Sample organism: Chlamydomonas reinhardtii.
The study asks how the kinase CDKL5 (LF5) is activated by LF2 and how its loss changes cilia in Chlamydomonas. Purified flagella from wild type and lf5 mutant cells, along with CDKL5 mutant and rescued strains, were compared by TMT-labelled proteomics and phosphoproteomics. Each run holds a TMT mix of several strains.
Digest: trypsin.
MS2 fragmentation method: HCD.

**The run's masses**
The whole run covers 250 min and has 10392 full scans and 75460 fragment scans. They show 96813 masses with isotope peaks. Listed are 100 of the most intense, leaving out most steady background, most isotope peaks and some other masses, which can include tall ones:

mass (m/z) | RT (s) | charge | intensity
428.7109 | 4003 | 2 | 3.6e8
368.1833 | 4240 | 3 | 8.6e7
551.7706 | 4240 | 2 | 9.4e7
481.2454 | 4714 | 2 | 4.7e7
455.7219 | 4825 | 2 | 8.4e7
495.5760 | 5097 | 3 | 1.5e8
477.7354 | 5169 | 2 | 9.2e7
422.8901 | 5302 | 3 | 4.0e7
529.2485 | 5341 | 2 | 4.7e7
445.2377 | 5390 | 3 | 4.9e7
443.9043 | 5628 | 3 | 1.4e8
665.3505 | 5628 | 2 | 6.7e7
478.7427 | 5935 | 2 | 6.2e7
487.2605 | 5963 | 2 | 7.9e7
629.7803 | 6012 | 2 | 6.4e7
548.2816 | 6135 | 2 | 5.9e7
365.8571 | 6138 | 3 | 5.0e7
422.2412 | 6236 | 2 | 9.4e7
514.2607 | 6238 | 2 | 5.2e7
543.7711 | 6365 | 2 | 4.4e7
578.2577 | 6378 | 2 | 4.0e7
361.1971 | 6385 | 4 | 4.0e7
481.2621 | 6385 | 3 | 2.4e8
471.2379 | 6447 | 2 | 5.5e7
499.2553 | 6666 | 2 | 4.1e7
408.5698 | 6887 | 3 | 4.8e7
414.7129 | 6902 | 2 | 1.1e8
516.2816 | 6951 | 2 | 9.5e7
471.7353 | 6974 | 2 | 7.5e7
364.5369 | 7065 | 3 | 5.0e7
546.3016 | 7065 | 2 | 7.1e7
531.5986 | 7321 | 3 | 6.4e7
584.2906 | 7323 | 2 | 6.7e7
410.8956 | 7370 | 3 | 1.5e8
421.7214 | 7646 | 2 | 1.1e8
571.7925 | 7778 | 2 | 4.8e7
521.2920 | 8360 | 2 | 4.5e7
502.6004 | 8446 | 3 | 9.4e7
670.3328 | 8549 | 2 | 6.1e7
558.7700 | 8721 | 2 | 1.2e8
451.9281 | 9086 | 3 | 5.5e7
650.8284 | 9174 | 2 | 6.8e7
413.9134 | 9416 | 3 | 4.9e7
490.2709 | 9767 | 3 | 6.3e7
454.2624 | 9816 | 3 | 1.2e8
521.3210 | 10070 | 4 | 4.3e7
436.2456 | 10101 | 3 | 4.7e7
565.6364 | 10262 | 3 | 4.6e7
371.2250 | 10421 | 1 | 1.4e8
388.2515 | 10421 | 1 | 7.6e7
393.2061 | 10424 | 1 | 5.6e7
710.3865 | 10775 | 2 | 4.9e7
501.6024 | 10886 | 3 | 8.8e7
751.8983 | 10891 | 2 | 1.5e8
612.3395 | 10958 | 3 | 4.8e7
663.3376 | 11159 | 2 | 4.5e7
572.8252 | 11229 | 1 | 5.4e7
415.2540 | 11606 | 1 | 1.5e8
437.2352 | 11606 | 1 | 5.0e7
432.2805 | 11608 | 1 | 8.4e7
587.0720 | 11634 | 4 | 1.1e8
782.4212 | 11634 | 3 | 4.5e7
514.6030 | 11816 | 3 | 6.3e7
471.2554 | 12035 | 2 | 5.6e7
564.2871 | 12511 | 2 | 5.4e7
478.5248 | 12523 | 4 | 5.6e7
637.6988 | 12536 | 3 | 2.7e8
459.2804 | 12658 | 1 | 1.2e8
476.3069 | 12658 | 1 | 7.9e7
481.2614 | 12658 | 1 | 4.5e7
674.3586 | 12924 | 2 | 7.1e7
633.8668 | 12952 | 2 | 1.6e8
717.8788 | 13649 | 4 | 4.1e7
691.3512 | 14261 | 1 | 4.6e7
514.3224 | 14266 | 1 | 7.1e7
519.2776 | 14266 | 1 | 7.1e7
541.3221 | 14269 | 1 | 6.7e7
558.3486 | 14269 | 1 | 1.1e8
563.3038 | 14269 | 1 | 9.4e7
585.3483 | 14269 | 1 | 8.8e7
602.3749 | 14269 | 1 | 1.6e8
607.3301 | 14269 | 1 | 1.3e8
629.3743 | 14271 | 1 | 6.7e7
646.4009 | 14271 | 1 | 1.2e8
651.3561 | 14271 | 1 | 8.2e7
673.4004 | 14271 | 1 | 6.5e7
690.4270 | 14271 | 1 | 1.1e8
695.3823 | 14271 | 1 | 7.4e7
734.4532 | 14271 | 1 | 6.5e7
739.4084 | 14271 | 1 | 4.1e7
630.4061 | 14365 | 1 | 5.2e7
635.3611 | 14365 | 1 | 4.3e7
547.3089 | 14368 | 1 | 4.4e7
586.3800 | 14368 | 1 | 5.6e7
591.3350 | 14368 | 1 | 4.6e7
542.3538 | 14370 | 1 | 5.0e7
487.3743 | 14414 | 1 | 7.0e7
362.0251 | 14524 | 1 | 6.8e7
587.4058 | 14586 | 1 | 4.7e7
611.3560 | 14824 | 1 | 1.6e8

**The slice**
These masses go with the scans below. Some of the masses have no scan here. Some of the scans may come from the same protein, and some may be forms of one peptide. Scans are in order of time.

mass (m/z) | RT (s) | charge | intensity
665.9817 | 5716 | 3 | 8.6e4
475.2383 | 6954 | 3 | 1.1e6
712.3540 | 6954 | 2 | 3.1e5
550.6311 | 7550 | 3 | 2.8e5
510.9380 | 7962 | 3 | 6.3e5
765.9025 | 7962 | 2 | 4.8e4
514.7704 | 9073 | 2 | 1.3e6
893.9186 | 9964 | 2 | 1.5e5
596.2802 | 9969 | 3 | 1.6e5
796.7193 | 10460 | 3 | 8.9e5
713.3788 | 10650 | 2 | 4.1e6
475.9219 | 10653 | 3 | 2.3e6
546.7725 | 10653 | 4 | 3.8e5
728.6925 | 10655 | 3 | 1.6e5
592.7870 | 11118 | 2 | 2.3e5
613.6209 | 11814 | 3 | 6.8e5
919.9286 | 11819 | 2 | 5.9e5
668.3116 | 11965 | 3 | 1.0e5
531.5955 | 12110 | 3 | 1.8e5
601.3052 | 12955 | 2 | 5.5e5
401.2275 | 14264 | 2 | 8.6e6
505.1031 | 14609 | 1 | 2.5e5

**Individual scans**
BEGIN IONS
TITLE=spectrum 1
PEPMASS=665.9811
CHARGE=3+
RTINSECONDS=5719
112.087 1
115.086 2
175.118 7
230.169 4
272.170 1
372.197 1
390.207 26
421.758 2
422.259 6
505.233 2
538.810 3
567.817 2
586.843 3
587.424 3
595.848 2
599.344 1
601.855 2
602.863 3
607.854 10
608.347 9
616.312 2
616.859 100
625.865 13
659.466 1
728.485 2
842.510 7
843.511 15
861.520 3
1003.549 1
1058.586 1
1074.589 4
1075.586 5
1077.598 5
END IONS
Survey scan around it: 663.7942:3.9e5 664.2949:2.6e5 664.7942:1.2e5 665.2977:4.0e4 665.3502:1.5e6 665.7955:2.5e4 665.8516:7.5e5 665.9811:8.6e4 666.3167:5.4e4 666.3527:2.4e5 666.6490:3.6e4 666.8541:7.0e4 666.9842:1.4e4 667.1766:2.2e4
Ions assigned: {"112.087": "imm(R-NH3)", "175.118": "y1", "230.169": "tag ion", "616.312": "y8"}
What it could be:
* [TMT6plex]-RGSGGGAGGAGGS[Phospho]AAGGGAAGAR (weak)
* [TMT6plex]-RGS[Phospho]GGGAGGAGGSAAGGGAAGAR (very weak)
The fragments leave the site open.
Source protein: Tubulin--tyrosine ligase-like protein 9 (CHLRE_09g403108v5, A0A2K3DF51), if the peptide is right

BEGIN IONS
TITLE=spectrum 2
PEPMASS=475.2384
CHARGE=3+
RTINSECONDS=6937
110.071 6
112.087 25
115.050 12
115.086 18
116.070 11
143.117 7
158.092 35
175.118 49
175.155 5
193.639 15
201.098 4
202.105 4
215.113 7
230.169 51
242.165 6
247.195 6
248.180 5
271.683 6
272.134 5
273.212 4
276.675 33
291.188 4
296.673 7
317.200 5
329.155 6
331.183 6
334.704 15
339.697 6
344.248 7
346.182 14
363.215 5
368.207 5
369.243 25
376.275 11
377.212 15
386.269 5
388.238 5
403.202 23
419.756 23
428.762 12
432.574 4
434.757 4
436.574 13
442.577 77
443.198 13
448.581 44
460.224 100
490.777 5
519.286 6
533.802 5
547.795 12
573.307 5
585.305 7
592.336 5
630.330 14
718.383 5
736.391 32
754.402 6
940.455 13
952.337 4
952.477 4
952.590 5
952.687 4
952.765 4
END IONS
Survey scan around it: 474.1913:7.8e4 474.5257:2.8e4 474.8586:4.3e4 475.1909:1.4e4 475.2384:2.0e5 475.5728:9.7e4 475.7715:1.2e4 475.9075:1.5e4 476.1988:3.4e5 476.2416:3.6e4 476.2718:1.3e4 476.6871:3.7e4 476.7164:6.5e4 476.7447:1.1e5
Ions assigned: {"112.087": "imm(R-NH3)", "115.050": "internal GG", "158.092": "y1-NH3", "175.118": "y1", "193.639": "b1^2", "202.105": "y5^2", "215.113": "y2-NH3", "230.169": "tag ion", "242.165": "b2^2", "272.134": "y3-NH3", "276.675": "b3-H3PO4^2", "329.155": "y4-NH3", "346.182": "y4", "377.212": "b6-H3PO4^2", "386.269": "b1", "403.202": "y5", "442.577": "prec-H3PO4^3", "443.198": "y6-NH3", "460.224": "y6", "490.777": "b9-H3PO4^2", "519.286": "b10-H3PO4^2", "547.795": "b11-H3PO4^2", "573.307": "y7", "630.330": "y8", "940.455": "y12-H3PO4"}
What it could be:
* [TMT6plex]-RPS[Phospho]GSGIGGGGGR (strong)
* [TMT6plex]-RPSGS[Phospho]GIGGGGGR (very weak)
The fragments leave the site open.
Source protein: Tubulin--tyrosine ligase-like protein 9 (CHLRE_09g403108v5, A0A2K3DF51)

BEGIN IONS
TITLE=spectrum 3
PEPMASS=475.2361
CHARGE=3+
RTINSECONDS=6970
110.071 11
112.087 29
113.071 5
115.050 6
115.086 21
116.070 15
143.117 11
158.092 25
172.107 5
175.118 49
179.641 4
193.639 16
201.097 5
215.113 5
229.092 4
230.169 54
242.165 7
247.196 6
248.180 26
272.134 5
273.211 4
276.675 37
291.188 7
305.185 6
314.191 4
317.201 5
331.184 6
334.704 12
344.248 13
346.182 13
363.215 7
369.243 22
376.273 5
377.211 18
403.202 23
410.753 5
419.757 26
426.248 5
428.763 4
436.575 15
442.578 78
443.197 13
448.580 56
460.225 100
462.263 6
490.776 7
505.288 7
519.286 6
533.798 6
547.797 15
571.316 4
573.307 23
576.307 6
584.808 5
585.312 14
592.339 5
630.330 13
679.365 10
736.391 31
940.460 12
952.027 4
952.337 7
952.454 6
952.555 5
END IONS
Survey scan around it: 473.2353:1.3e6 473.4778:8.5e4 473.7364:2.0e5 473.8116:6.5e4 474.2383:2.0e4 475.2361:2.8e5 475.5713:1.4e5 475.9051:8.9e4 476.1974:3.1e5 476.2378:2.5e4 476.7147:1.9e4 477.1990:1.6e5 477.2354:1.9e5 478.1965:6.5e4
The same precursor as scan 2. The peaks in common include that scan's b1^2, b2^2, y1, y4, y5, y6, y7 and y8.
Ions assigned: {"112.087": "imm(R-NH3)", "115.050": "internal GG", "158.092": "y1-NH3", "175.118": "y1", "193.639": "b1^2", "215.113": "y2-NH3", "229.092": "internal GGGG", "230.169": "tag ion", "242.165": "b2^2", "272.134": "y3-NH3", "276.675": "b3-H3PO4^2", "305.185": "b4-H3PO4^2", "346.182": "y4", "377.211": "b6-H3PO4^2", "403.202": "y5", "442.578": "prec-H3PO4^3", "443.197": "y6-NH3", "460.225": "y6", "462.263": "b8-H3PO4^2", "490.776": "b9-H3PO4^2", "519.286": "b10-H3PO4^2", "547.797": "b11-H3PO4^2", "573.307": "y7", "576.307": "b12-H3PO4^2", "630.330": "y8", "940.460": "y12-H3PO4"}
What it could be:
* [TMT6plex]-RPS[Phospho]GSGIGGGGGR (moderate)
* [TMT6plex]-RPSGS[Phospho]GIGGGGGR (very weak)
The fragments leave the site open.
Source protein: Tubulin--tyrosine ligase-like protein 9 (CHLRE_09g403108v5, A0A2K3DF51)

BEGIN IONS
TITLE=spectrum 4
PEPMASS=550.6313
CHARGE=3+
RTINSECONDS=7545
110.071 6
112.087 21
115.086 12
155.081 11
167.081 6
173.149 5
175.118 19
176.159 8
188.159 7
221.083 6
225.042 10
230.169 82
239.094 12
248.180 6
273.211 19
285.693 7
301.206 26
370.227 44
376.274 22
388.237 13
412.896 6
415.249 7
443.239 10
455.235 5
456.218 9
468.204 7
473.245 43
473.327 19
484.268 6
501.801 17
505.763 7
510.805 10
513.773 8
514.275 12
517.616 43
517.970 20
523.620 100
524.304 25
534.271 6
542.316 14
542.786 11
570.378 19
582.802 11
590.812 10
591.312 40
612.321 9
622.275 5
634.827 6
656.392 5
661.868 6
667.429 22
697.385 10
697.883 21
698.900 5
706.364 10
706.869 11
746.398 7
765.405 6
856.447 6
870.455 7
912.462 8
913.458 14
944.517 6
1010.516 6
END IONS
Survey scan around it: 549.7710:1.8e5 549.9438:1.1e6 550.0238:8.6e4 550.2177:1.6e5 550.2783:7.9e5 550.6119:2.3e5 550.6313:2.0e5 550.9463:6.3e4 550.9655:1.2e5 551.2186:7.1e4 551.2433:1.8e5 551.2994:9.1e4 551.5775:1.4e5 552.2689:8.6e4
Ions assigned: {"112.087": "imm(R-NH3)", "230.169": "tag ion", "273.211": "a1", "285.693": "y3^2", "301.206": "b1", "376.274": "y1", "415.249": "b2", "443.239": "b7-H3PO4^2", "473.327": "y2", "484.268": "b3-H3PO4", "517.970": "prec-H3PO4^3", "570.378": "y3", "667.429": "y4"}
What it could be:
* [TMT6plex]-ANS[Phospho]GTSRPPPK[TMT6plex] (moderate)
* [TMT6plex]-ANSGTS[Phospho]RPPPK[TMT6plex] (very weak)
* [TMT6plex]-ANSGT[Phospho]SRPPPK[TMT6plex] (very weak)
The fragments leave the site open.
Source protein: Nephrocystin 3-like N-terminal domain-containing protein (CHLRE_12g512750v5, A0A2K3D2H6)

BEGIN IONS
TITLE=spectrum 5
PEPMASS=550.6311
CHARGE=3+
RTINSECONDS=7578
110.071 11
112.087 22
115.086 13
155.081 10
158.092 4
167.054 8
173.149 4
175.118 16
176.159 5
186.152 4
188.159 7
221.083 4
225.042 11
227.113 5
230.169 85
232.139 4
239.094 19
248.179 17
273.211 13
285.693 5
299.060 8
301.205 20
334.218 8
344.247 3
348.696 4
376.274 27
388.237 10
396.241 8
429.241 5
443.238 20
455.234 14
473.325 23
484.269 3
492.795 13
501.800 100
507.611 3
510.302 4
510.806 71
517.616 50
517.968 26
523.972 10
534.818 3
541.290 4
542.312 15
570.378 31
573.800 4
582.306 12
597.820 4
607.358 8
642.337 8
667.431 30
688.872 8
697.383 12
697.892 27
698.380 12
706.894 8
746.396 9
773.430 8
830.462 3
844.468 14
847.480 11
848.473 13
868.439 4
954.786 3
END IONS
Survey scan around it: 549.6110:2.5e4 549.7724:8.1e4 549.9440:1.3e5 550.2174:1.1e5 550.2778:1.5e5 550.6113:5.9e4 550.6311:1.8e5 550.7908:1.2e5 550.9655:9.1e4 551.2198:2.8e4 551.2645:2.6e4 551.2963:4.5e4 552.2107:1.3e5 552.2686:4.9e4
Ions assigned: {"112.087": "imm(R-NH3)", "230.169": "tag ion", "273.211": "a1", "285.693": "y3^2", "301.205": "b1", "334.218": "y4^2", "376.274": "y1", "443.238": "b7-H3PO4^2", "473.325": "y2", "484.269": "b3-H3PO4", "517.968": "prec-H3PO4^3", "534.818": "y8^2", "541.290": "b4-H3PO4", "570.378": "y3", "642.337": "b5-H3PO4", "667.431": "y4"}
What it could be:
* [TMT6plex]-ANS[Phospho]GTSRPPPK[TMT6plex] (strong)
Source protein: Nephrocystin 3-like N-terminal domain-containing protein (CHLRE_12g512750v5, A0A2K3D2H6)

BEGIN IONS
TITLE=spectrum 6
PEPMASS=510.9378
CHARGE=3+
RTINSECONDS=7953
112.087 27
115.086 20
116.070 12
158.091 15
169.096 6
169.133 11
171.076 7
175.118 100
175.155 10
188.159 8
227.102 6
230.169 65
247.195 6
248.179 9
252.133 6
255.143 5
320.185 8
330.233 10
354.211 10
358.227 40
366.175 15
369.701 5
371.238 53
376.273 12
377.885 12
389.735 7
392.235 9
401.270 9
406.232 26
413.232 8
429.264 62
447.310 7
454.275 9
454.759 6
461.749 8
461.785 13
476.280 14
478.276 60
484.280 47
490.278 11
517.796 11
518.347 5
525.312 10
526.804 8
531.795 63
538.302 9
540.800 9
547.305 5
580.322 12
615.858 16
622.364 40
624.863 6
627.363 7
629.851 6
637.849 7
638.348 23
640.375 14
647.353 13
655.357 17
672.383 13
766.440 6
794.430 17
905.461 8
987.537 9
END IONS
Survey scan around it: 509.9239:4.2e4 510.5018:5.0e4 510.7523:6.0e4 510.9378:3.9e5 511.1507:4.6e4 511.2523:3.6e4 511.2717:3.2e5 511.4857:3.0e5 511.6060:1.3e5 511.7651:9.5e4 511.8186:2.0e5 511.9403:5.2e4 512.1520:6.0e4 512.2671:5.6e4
Ions assigned: {"112.087": "imm(R-NH3)", "158.091": "y1-NH3", "169.096": "internal AP", "175.118": "y1", "227.102": "internal PE", "230.169": "tag ion", "330.233": "a1", "354.211": "y3-NH3", "358.227": "b1", "371.238": "y3", "389.735": "y7-H3PO4^2", "401.270": "a2", "406.232": "b5^2", "429.264": "b2", "454.275": "y4-H3PO4", "454.759": "b6^2", "478.276": "prec-H3PO4^3", "490.278": "b7^2", "525.312": "y5-H3PO4", "531.795": "b8-H3PO4^2", "538.302": "y10-H3PO4^2", "580.322": "b9-H3PO4^2", "622.364": "y6-H3PO4", "627.363": "a4", "629.851": "b10-H3PO4^2", "655.357": "b4", "794.430": "b5-NH3"}
What it could be:
* [TMT6plex]-QAPERPAT[Phospho]PVR (very strong)
Source protein: Uncharacterized protein (CHLRE_10g423600v5, A0A2K3D9D5)

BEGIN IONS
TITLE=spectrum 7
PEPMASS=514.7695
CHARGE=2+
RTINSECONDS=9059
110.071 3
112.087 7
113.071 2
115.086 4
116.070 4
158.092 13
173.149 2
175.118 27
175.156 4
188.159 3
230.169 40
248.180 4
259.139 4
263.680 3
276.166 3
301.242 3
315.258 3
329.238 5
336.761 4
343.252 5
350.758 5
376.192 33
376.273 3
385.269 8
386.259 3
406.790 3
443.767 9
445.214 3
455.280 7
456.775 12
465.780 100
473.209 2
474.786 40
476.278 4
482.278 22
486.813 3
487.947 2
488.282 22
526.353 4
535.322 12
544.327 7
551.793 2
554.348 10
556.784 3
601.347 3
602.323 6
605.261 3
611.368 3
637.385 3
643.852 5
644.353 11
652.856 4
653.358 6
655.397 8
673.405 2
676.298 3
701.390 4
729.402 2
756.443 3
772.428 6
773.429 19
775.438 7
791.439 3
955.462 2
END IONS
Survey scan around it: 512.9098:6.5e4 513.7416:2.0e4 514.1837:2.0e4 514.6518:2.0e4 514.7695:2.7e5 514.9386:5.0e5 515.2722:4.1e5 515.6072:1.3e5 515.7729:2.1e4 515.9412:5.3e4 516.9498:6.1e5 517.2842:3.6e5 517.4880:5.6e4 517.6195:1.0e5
Ions assigned: {"112.087": "imm(R-NH3)", "158.092": "y1-NH3", "175.118": "y1", "230.169": "tag ion", "259.139": "y2-NH3", "276.166": "y2", "301.242": "a1", "329.238": "b1", "386.259": "b2", "455.280": "b3-H3PO4", "465.780": "prec-H3PO4^2", "476.278": "y4", "554.348": "b4-H3PO4", "602.323": "y6-H3PO4", "655.397": "b5-H3PO4", "756.443": "b6-H3PO4"}
What it could be:
* [TMT6plex]-VGS[Phospho]VTTR (strong)
Source protein: Uncharacterized protein (CHLRE_06g299100v5, A0A2K3DR00)

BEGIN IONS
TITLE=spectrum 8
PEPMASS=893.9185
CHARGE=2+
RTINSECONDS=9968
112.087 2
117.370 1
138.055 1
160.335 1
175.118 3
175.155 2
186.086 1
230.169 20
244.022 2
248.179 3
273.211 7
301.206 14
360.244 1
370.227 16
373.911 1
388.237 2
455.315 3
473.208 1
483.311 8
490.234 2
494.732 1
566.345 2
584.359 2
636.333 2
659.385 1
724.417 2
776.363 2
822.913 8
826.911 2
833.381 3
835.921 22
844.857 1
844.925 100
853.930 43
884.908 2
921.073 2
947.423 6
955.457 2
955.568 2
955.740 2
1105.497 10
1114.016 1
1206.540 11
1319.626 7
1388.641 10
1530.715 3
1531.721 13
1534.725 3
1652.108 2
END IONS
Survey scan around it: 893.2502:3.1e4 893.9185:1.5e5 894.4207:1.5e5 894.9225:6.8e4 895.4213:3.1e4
Ions assigned: {"112.087": "imm(R-NH3)", "175.118": "y1", "186.086": "internal GGA", "230.169": "tag ion", "273.211": "a1", "301.206": "b1", "370.227": "b2-H3PO4", "473.208": "y6-NH3", "483.311": "b3-H3PO4", "490.234": "y6", "584.359": "b4-H3PO4", "776.363": "y10", "833.381": "y11", "844.925": "prec-H3PO4^2", "884.908": "prec-H2O^2", "947.423": "y13", "1105.497": "y15", "1206.540": "y16", "1319.626": "y17", "1388.641": "y18-H3PO4"}
What it could be:
* [TMT6plex]-AS[Phospho]LTGTGGGTGGAGSGGGR (very strong)
Source protein: Tubulin--tyrosine ligase-like protein 9 (CHLRE_09g403108v5, A0A2K3DF51)

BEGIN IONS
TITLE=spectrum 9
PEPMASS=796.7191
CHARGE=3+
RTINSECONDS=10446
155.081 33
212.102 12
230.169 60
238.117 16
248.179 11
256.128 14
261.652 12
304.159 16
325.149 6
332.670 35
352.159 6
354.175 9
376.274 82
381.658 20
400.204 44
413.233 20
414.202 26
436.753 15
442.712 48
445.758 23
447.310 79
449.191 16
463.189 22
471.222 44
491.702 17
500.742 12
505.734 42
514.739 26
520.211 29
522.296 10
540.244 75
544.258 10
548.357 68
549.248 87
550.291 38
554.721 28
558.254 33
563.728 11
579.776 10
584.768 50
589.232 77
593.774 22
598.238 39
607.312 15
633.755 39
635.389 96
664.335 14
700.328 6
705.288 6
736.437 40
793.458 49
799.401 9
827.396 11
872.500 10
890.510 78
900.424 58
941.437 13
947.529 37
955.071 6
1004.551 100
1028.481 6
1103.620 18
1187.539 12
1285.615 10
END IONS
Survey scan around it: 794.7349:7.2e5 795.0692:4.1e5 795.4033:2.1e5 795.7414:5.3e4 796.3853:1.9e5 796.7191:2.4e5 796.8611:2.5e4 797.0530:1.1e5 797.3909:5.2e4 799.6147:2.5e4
Ions assigned: no ion series assigned
What it could be: no confident match

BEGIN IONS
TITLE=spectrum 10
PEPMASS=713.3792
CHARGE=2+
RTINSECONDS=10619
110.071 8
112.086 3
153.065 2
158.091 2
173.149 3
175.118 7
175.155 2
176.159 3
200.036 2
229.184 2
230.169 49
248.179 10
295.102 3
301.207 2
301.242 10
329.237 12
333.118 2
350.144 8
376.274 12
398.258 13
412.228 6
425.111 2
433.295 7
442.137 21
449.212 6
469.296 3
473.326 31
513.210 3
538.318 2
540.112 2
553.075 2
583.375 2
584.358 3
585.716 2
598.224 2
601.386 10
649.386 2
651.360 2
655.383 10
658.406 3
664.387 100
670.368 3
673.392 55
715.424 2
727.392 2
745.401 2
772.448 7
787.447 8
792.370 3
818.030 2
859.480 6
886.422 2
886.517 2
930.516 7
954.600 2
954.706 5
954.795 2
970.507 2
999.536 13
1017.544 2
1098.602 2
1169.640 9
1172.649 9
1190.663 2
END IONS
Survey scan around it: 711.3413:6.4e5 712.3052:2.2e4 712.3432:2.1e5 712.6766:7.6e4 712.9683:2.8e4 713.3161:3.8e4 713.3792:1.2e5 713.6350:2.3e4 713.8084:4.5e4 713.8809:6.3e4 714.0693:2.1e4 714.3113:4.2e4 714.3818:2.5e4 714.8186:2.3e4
Ions assigned: {"230.169": "tag ion", "301.242": "a1", "329.237": "b1", "376.274": "y1", "398.258": "b2-H3PO4", "433.295": "y2", "469.296": "b3-H3PO4", "583.375": "y4-H2O", "584.358": "y4-NH3", "601.386": "y4", "658.406": "y5", "664.387": "prec-H3PO4^2", "670.368": "b6-H3PO4", "715.424": "y6", "727.392": "b7-H3PO4", "772.448": "y7", "859.480": "y8", "930.516": "y9", "999.536": "y10-H3PO4"}
What it could be:
* [TMT6plex]-VS[Phospho]ASGGGPAGK[TMT6plex] (very strong)
Source protein: Uncharacterized protein (CHLRE_03g202001v5, A0A2K3DZM3)

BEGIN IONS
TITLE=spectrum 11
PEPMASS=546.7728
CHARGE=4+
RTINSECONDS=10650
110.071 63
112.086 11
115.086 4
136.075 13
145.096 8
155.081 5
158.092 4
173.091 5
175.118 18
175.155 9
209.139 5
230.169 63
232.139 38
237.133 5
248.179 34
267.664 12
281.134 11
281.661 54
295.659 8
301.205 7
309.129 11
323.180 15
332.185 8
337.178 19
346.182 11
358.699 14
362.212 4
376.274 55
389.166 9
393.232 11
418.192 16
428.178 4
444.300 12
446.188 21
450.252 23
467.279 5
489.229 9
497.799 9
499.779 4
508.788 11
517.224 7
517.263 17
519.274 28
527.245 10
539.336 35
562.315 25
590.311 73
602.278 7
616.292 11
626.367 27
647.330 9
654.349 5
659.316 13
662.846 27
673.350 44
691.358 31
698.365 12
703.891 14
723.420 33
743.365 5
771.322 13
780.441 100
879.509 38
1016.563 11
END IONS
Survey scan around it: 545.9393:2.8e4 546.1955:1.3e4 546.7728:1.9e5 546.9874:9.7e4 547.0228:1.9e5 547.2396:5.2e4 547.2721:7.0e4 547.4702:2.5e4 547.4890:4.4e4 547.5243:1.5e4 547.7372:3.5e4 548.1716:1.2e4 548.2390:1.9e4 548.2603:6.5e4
Ions assigned: {"110.071": "imm(H)", "136.075": "imm(Y)", "145.096": "internal AT-CO", "155.081": "internal GP", "173.091": "internal AT", "209.139": "internal HV-CO", "230.169": "tag ion", "237.133": "internal HV", "309.129": "internal GGGH", "362.212": "y4^2", "376.274": "y1", "389.166": "internal GGHH", "393.232": "b1", "450.252": "b2", "499.779": "y7-H2O^2", "508.788": "y7^2", "519.274": "b3-H3PO4", "539.336": "y2", "590.311": "b4-H3PO4", "626.367": "y3", "662.846": "y11^2", "691.358": "b5-H3PO4", "698.365": "y12^2", "723.420": "y4", "771.322": "b5-H2O", "780.441": "y5", "879.509": "y6", "1016.563": "y7"}
What it could be:
* [TMT6plex]-YGS[Phospho]ATAGGGHHVGPSYK[TMT6plex] (very strong)
Source protein: Uncharacterized protein (CHLRE_06g299100v5, A0A2K3DR00)

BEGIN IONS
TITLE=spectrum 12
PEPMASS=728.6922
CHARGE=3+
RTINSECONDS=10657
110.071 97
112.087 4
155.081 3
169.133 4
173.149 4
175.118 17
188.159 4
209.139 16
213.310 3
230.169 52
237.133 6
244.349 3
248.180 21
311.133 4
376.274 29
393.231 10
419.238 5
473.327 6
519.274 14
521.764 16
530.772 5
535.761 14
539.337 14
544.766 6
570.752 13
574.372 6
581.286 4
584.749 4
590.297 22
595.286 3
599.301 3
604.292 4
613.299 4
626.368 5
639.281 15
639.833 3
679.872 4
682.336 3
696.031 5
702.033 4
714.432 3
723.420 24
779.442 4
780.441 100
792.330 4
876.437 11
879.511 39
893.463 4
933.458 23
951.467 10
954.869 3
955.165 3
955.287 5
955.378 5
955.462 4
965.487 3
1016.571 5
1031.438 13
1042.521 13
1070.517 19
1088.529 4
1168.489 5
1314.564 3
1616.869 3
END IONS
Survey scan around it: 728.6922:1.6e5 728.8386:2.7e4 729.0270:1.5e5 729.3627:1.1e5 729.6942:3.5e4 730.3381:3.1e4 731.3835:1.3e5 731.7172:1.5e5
The same neutral mass as scan 11, at another charge and at about the same time. The peaks in common include scan 11's b1, y1, y2, y3, y4, y5, y6 and y7.
Ions assigned: {"110.071": "imm(H)", "155.081": "internal GP", "209.139": "internal HV-CO", "230.169": "tag ion", "237.133": "internal HV", "376.274": "y1", "393.231": "b1", "519.274": "b3-H3PO4", "535.761": "b10-H3PO4^2", "539.337": "y2", "584.749": "b10^2", "604.292": "b11-H3PO4^2", "626.368": "y3", "682.336": "b13-H3PO4^2", "696.031": "prec-H3PO4^3", "723.420": "y4", "780.441": "y5", "876.437": "b8-H3PO4", "879.511": "y6", "933.458": "b9-H3PO4", "1016.571": "y7", "1031.438": "b9", "1070.517": "b10-H3PO4", "1168.489": "b10"}
What it could be:
* [TMT6plex]-YGS[Phospho]ATAGGGHHVGPSYK[TMT6plex] (strong)
* [TMT6plex]-YGSAT[Phospho]AGGGHHVGPSYK[TMT6plex] (very weak)
The fragments leave the site open.
Source protein: Uncharacterized protein (CHLRE_06g299100v5, A0A2K3DR00)

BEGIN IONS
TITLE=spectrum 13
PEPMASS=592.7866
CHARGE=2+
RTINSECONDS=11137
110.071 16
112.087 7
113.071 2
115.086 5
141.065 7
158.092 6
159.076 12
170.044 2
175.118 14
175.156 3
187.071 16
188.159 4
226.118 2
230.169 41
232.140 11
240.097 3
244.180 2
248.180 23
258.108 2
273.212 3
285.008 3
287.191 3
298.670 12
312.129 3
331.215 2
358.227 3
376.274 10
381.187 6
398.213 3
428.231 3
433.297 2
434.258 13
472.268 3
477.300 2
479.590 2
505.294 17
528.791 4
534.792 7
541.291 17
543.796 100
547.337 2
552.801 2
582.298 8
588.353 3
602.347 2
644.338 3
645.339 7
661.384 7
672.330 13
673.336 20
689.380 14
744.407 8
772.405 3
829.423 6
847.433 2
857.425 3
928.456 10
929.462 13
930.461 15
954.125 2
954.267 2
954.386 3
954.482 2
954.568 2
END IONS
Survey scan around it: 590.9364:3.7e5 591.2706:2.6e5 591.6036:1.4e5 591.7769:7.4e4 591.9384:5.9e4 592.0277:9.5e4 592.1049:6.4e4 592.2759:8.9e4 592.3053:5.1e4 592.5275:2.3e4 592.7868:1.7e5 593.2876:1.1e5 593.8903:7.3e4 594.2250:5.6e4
Ions assigned: {"112.087": "imm(R-NH3)", "158.092": "y1-NH3", "175.118": "y1", "230.169": "tag ion", "232.140": "y2", "287.191": "b1", "398.213": "y4-H3PO4", "434.258": "b2", "477.300": "a3", "505.294": "b3", "543.796": "prec-H3PO4^2", "582.298": "y6-H3PO4", "602.347": "b4", "661.384": "a5", "689.380": "b5"}
What it could be:
* [TMT6plex]-GFAPSPS[Phospho]GR (strong)
* [TMT6plex]-GFAPS[Phospho]PSGR (very weak)
The fragments leave the site open.
Source protein: Ion transport domain-containing protein (CHLRE_07g334300v5, A0A2K3DK55)

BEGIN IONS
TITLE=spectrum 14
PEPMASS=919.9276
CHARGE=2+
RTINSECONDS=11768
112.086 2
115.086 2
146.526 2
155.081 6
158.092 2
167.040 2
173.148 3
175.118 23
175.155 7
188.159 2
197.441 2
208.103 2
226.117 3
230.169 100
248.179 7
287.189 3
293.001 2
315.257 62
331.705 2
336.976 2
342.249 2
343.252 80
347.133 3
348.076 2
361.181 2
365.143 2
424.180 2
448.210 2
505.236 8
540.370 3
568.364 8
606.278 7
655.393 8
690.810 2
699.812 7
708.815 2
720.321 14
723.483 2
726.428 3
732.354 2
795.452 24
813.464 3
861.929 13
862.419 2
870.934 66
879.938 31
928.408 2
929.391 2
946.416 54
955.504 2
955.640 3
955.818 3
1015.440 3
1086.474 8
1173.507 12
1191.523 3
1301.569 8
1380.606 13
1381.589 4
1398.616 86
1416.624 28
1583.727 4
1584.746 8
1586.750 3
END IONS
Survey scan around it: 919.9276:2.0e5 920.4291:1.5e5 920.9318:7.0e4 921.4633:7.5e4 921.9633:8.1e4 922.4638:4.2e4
Ions assigned: {"112.086": "imm(R-NH3)", "155.081": "internal PG", "158.092": "y1-NH3", "175.118": "y1", "226.117": "internal PGA", "230.169": "tag ion", "315.257": "a1", "343.252": "b1", "361.181": "y3", "448.210": "y4", "505.236": "y5", "540.370": "a4", "568.364": "b4", "606.278": "y6", "655.393": "b5", "699.812": "y15-H3PO4^2", "720.321": "y7", "726.428": "b6", "795.452": "b7-H3PO4", "870.934": "prec-H3PO4^2", "928.408": "y9-H2O", "929.391": "y9-NH3", "946.416": "y9", "1015.440": "y10-H3PO4", "1086.474": "y11-H3PO4", "1173.507": "y12-H3PO4", "1301.569": "y14-H3PO4", "1398.616": "y15-H3PO4"}
What it could be:
* [TMT6plex]-LPGASAS[Phospho]PENTGSGER (very strong)
Source protein: Nephrocystin 3-like N-terminal domain-containing protein (CHLRE_12g512750v5, A0A2K3D2H6)

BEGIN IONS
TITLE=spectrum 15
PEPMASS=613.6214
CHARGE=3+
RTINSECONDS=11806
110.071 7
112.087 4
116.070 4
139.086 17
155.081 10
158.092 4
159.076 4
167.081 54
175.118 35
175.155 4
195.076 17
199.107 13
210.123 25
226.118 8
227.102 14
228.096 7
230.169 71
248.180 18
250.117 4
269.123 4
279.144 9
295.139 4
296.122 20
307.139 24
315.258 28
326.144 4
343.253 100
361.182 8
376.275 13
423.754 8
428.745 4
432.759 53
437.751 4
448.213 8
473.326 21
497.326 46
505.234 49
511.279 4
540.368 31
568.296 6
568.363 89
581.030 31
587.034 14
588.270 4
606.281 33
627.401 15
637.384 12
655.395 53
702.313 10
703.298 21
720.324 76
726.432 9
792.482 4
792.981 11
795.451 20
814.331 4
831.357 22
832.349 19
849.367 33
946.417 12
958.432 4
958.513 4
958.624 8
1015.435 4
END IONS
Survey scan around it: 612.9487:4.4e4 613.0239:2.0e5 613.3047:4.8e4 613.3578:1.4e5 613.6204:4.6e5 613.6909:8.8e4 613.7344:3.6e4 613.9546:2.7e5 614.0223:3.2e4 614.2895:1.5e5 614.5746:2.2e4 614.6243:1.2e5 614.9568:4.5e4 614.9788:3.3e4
Same neutral mass as scan 14, at another charge. Recurring here: that scan's b6, y1, y3, y4, y5, y6, y7 and y9.
Ions assigned: {"112.087": "imm(R-NH3)", "155.081": "internal PG", "158.092": "y1-NH3", "159.076": "internal AS", "175.118": "y1", "199.107": "internal PE-CO", "226.118": "internal PGA", "227.102": "internal PE", "230.169": "tag ion", "315.258": "a1", "343.253": "b1", "361.182": "y3", "448.213": "y4", "497.326": "b3", "505.234": "y5", "540.368": "a4", "568.363": "b4", "588.270": "y6-H2O", "606.281": "y6", "627.401": "a5", "637.384": "b5-H2O", "655.395": "b5", "702.313": "y7-H2O", "703.298": "y7-NH3", "720.324": "y7", "726.432": "b6", "795.451": "b7-H3PO4", "831.357": "y8-H2O", "849.367": "y8", "946.417": "y9", "1015.435": "y10-H3PO4"}
What it could be:
* [TMT6plex]-LPGASAS[Phospho]PENTGSGER (very strong)
Source protein: Nephrocystin 3-like N-terminal domain-containing protein (CHLRE_12g512750v5, A0A2K3D2H6)

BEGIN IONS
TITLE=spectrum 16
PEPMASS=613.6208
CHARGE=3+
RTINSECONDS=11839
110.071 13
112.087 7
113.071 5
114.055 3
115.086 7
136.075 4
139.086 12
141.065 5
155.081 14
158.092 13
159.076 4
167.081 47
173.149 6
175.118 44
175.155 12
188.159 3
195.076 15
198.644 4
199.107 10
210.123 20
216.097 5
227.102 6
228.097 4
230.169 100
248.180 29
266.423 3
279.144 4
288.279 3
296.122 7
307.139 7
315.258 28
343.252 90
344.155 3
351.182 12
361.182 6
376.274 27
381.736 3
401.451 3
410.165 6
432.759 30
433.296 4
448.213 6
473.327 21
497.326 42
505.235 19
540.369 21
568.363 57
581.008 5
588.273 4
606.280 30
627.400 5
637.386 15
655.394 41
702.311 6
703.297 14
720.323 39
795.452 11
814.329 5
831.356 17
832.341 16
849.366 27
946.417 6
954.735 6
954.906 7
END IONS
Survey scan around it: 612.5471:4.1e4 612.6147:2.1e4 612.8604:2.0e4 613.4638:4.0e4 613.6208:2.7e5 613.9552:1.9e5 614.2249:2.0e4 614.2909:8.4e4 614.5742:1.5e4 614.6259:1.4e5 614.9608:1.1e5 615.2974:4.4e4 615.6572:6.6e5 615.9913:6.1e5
Same neutral mass as scan 14, at another charge. Recurring here: scan 14's b5, y1, y3, y4, y5, y6, y7 and y9.
Ions assigned: {"112.087": "imm(R-NH3)", "141.065": "internal AS-H2O", "155.081": "internal PG", "158.092": "y1-NH3", "159.076": "internal AS", "175.118": "y1", "199.107": "internal PE-CO", "216.097": "y4-NH3^2", "227.102": "internal PE", "230.169": "tag ion", "315.258": "a1", "343.252": "b1", "344.155": "y3-NH3", "361.182": "y3", "448.213": "y4", "497.326": "b3", "505.235": "y5", "540.369": "a4", "568.363": "b4", "588.273": "y6-H2O", "606.280": "y6", "627.400": "a5", "637.386": "b5-H2O", "655.394": "b5", "702.311": "y7-H2O", "703.297": "y7-NH3", "720.323": "y7", "795.452": "b7-H3PO4", "831.356": "y8-H2O", "832.341": "y8-NH3", "849.366": "y8", "946.417": "y9"}
What it could be:
* [TMT6plex]-LPGASAS[Phospho]PENTGSGER (very strong)
Source protein: Nephrocystin 3-like N-terminal domain-containing protein (CHLRE_12g512750v5, A0A2K3D2H6)

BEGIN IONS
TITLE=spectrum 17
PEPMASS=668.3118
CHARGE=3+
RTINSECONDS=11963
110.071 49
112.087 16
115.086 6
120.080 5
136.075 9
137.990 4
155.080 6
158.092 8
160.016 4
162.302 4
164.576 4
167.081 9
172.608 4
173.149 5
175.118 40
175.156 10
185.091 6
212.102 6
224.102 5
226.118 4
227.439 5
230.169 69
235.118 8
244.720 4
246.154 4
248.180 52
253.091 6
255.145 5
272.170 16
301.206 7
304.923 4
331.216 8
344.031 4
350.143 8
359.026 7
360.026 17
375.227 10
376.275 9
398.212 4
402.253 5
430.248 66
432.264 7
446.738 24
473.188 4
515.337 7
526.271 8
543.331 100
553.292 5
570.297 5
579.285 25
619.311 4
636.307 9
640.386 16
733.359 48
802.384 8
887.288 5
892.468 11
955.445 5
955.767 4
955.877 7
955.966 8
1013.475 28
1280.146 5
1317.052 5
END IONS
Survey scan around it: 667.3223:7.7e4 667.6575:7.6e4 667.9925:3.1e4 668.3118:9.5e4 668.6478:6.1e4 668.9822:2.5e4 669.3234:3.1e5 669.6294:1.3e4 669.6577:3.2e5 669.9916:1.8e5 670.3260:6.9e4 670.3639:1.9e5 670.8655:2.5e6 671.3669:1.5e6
Ions assigned: {"110.071": "imm(H)", "112.087": "imm(R-NH3)", "136.075": "imm(Y)", "155.080": "internal PG", "158.092": "y1-NH3", "167.081": "internal PS-H2O", "175.118": "y1", "185.091": "internal PS", "212.102": "internal PN", "230.169": "tag ion", "235.118": "internal PH", "253.091": "internal HD", "301.206": "b1", "350.143": "internal PHD", "402.253": "a2", "430.248": "b2", "446.738": "b6^2", "515.337": "a3", "543.331": "b3", "579.285": "y5", "636.307": "y6", "640.386": "b4", "733.359": "y7", "802.384": "y8-H3PO4", "892.468": "b6", "1013.475": "y10-H3PO4"}
What it could be:
* [TMT6plex]-AELPHDPNS[Phospho]PGPSGYR (very strong)
Source protein: Uncharacterized protein (CHLRE_06g299100v5, A0A2K3DR00)

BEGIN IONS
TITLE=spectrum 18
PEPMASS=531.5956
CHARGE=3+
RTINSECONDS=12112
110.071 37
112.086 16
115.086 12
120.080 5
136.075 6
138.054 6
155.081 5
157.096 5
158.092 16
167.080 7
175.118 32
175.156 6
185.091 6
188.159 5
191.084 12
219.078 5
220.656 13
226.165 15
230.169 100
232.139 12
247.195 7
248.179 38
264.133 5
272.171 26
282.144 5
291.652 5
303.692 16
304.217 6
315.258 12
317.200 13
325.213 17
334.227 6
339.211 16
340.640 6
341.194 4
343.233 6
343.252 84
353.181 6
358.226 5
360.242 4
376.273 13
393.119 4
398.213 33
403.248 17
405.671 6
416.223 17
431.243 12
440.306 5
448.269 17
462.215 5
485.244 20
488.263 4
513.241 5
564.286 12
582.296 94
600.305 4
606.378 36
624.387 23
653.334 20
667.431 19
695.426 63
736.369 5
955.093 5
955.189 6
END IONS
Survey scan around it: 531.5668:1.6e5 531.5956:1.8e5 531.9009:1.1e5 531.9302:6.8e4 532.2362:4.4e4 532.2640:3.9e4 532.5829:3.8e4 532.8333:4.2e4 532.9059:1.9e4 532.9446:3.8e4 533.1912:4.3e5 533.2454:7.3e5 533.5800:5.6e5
Ions assigned: {"112.086": "imm(R-NH3)", "157.096": "internal PS-CO", "158.092": "y1-NH3", "167.080": "internal PS-H2O", "175.118": "y1", "185.091": "internal PS", "191.084": "internal AM[Oxidation]-CO", "219.078": "internal AM[Oxidation]", "230.169": "tag ion", "232.139": "y2", "264.133": "internal PPS-H2O", "282.144": "internal PPS", "291.652": "y6-H3PO4^2", "315.258": "a1", "340.640": "y6^2", "343.252": "b1", "353.181": "internal PPSA", "398.213": "y4-H2O", "416.223": "y4", "440.306": "b2", "485.244": "y5-H3PO4", "582.296": "y6-H3PO4", "606.378": "b4-H2O", "624.387": "b4", "653.334": "y7-H3PO4", "667.431": "a5", "695.426": "b5"}
What it could be:
* [TMT6plex]-LPPSAM[Oxidation]APS[Phospho]PSGR (strong)
Source protein: Uncharacterized protein (CHLRE_03g202001v5, A0A2K3DZM3)

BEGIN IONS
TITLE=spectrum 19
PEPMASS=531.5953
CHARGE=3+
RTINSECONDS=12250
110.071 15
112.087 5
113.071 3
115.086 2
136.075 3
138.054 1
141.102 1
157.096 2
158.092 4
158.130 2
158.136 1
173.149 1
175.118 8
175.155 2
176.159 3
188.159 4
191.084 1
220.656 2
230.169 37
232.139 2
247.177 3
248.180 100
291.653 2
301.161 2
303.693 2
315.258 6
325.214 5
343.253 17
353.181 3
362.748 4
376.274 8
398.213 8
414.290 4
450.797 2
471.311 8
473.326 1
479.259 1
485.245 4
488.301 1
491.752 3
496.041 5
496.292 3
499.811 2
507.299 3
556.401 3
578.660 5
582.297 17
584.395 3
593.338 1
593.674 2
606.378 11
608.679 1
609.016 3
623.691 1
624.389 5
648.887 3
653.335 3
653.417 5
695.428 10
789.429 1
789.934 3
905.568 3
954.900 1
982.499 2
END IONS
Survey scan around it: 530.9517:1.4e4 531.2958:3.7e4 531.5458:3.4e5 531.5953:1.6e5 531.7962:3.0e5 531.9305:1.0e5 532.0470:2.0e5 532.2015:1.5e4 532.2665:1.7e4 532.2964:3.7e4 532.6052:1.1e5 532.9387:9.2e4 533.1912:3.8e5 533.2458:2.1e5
The same precursor as scan 18, but 2 min later. A modification may sit on another residue here, which would move the fragments between the two sites. Shared peaks include scan 18's b1, b4, b5, y1 and y2.
Ions assigned: {"112.087": "imm(R-NH3)", "158.092": "y1-NH3", "175.118": "y1", "230.169": "tag ion", "232.139": "y2", "291.653": "y6-H3PO4^2", "301.161": "y3-H3PO4", "315.258": "a1", "343.253": "b1", "353.181": "internal PPSA", "398.213": "y4-H3PO4", "485.245": "y5-H3PO4", "582.297": "y6-H3PO4", "606.378": "b4-H2O", "624.389": "b4", "653.335": "y7-H3PO4", "695.428": "b5"}
What it could be:
* [TMT6plex]-LPPSAM[Oxidation]APSPS[Phospho]GR (moderate)
* [TMT6plex]-LPPSAM[Oxidation]APS[Phospho]PSGR (very weak)
The fragments leave the site open.
Source protein: Uncharacterized protein (CHLRE_03g202001v5, A0A2K3DZM3)

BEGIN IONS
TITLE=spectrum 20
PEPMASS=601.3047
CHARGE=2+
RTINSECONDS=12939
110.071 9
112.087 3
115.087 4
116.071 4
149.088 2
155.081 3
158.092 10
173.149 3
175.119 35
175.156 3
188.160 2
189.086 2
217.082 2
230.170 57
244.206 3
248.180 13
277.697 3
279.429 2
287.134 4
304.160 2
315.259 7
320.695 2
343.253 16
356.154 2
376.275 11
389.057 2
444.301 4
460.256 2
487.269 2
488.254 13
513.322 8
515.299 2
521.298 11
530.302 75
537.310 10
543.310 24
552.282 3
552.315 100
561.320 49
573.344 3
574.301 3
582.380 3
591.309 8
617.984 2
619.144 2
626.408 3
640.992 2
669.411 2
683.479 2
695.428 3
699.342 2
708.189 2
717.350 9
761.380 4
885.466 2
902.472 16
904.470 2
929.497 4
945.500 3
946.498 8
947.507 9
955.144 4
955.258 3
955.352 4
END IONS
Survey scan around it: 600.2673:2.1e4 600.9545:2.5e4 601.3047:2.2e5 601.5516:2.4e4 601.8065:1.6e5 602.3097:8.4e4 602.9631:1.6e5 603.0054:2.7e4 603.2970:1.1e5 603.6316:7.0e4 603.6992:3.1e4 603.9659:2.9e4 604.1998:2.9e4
Ions assigned: {"112.087": "imm(R-NH3)", "158.092": "y1-NH3", "175.119": "y1", "230.170": "tag ion", "287.134": "y2-NH3", "304.160": "y2", "315.259": "a1", "343.253": "b1", "444.301": "b2", "513.322": "b3-H3PO4", "552.315": "prec-H3PO4^2", "591.309": "y5", "626.408": "b4-H3PO4", "761.380": "y7-H3PO4"}
What it could be:
* [TMT6plex]-LTS[Phospho]LSSER (very strong)
Source protein: Ion transport domain-containing protein (CHLRE_07g334300v5, A0A2K3DK55)

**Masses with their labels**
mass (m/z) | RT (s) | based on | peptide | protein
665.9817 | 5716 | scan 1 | [TMT6plex]-RGSGGGAGGAGGS[Phospho]AAGGGAAGAR (uncertain) | Tubulin--tyrosine ligase-like protein 9 (A0A2K3DF51), if the peptide is right
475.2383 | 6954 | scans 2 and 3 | [TMT6plex]-RPS[Phospho]GSGIGGGGGR (site uncertain) | Tubulin--tyrosine ligase-like protein 9 (A0A2K3DF51)
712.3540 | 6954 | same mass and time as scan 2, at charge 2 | [TMT6plex]-RPS[Phospho]GSGIGGGGGR (site uncertain) | Tubulin--tyrosine ligase-like protein 9 (A0A2K3DF51)
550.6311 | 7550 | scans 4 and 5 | [TMT6plex]-ANS[Phospho]GTSRPPPK[TMT6plex] | Nephrocystin 3-like N-terminal domain-containing protein (A0A2K3D2H6)
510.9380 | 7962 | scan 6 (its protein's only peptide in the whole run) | [TMT6plex]-QAPERPAT[Phospho]PVR | Uncharacterized protein (A0A2K3D9D5) (rests on one peptide)
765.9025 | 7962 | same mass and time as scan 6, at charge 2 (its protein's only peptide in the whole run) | [TMT6plex]-QAPERPAT[Phospho]PVR | Uncharacterized protein (A0A2K3D9D5) (rests on one peptide)
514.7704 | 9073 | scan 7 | [TMT6plex]-VGS[Phospho]VTTR | Uncharacterized protein (A0A2K3DR00)
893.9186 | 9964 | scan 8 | [TMT6plex]-AS[Phospho]LTGTGGGTGGAGSGGGR | Tubulin--tyrosine ligase-like protein 9 (A0A2K3DF51)
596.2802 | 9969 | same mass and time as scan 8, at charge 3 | [TMT6plex]-AS[Phospho]LTGTGGGTGGAGSGGGR | Tubulin--tyrosine ligase-like protein 9 (A0A2K3DF51)
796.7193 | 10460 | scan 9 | unknown | -
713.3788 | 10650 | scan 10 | [TMT6plex]-VS[Phospho]ASGGGPAGK[TMT6plex] | Uncharacterized protein (A0A2K3DZM3)
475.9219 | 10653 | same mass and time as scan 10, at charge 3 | [TMT6plex]-VS[Phospho]ASGGGPAGK[TMT6plex] | Uncharacterized protein (A0A2K3DZM3)
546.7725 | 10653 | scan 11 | [TMT6plex]-YGS[Phospho]ATAGGGHHVGPSYK[TMT6plex] | Uncharacterized protein (A0A2K3DR00)
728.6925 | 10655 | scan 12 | [TMT6plex]-YGS[Phospho]ATAGGGHHVGPSYK[TMT6plex] (site uncertain) | Uncharacterized protein (A0A2K3DR00)
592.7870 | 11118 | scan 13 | [TMT6plex]-GFAPSPS[Phospho]GR (site uncertain) | Ion transport domain-containing protein (A0A2K3DK55)
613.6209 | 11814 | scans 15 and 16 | [TMT6plex]-LPGASAS[Phospho]PENTGSGER | Nephrocystin 3-like N-terminal domain-containing protein (A0A2K3D2H6)
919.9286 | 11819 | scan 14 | [TMT6plex]-LPGASAS[Phospho]PENTGSGER | Nephrocystin 3-like N-terminal domain-containing protein (A0A2K3D2H6)
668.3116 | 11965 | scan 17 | [TMT6plex]-AELPHDPNS[Phospho]PGPSGYR | Uncharacterized protein (A0A2K3DR00)
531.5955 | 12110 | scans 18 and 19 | [TMT6plex]-LPPSAM[Oxidation]APS[Phospho]PSGR | Uncharacterized protein (A0A2K3DZM3)
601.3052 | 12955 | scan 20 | [TMT6plex]-LTS[Phospho]LSSER | Ion transport domain-containing protein (A0A2K3DK55)
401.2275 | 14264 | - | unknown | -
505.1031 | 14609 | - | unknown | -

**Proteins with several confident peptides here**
- Scans 2, 3 and 8: 2 peptides of Tubulin--tyrosine ligase-like protein 9 (CHLRE_09g403108v5, A0A2K3DF51). These scans cover residues 829-841 and 870-888 of its 1678 residues. Scan 1 may belong here too.
- Scans 4, 5, 14, 15 and 16: 2 peptides of Nephrocystin 3-like N-terminal domain-containing protein (CHLRE_12g512750v5, A0A2K3D2H6). These scans cover residues 48-58 and 802-817 of its 2079 residues.
- Scans 7, 11, 12 and 17: 3 peptides of Uncharacterized protein (CHLRE_06g299100v5, A0A2K3DR00). These scans cover residues 285-308 and 368-383 of its 596 residues.
- Scans 10, 18 and 19: 2 peptides of Uncharacterized protein (CHLRE_03g202001v5, A0A2K3DZM3). These scans cover residues 128-140 and 843-853 of its 2754 residues.
- Scans 13 and 20: 2 peptides of Ion transport domain-containing protein (CHLRE_07g334300v5, A0A2K3DK55). These scans cover residues 108-116 and 2768-2775 of its 2799 residues.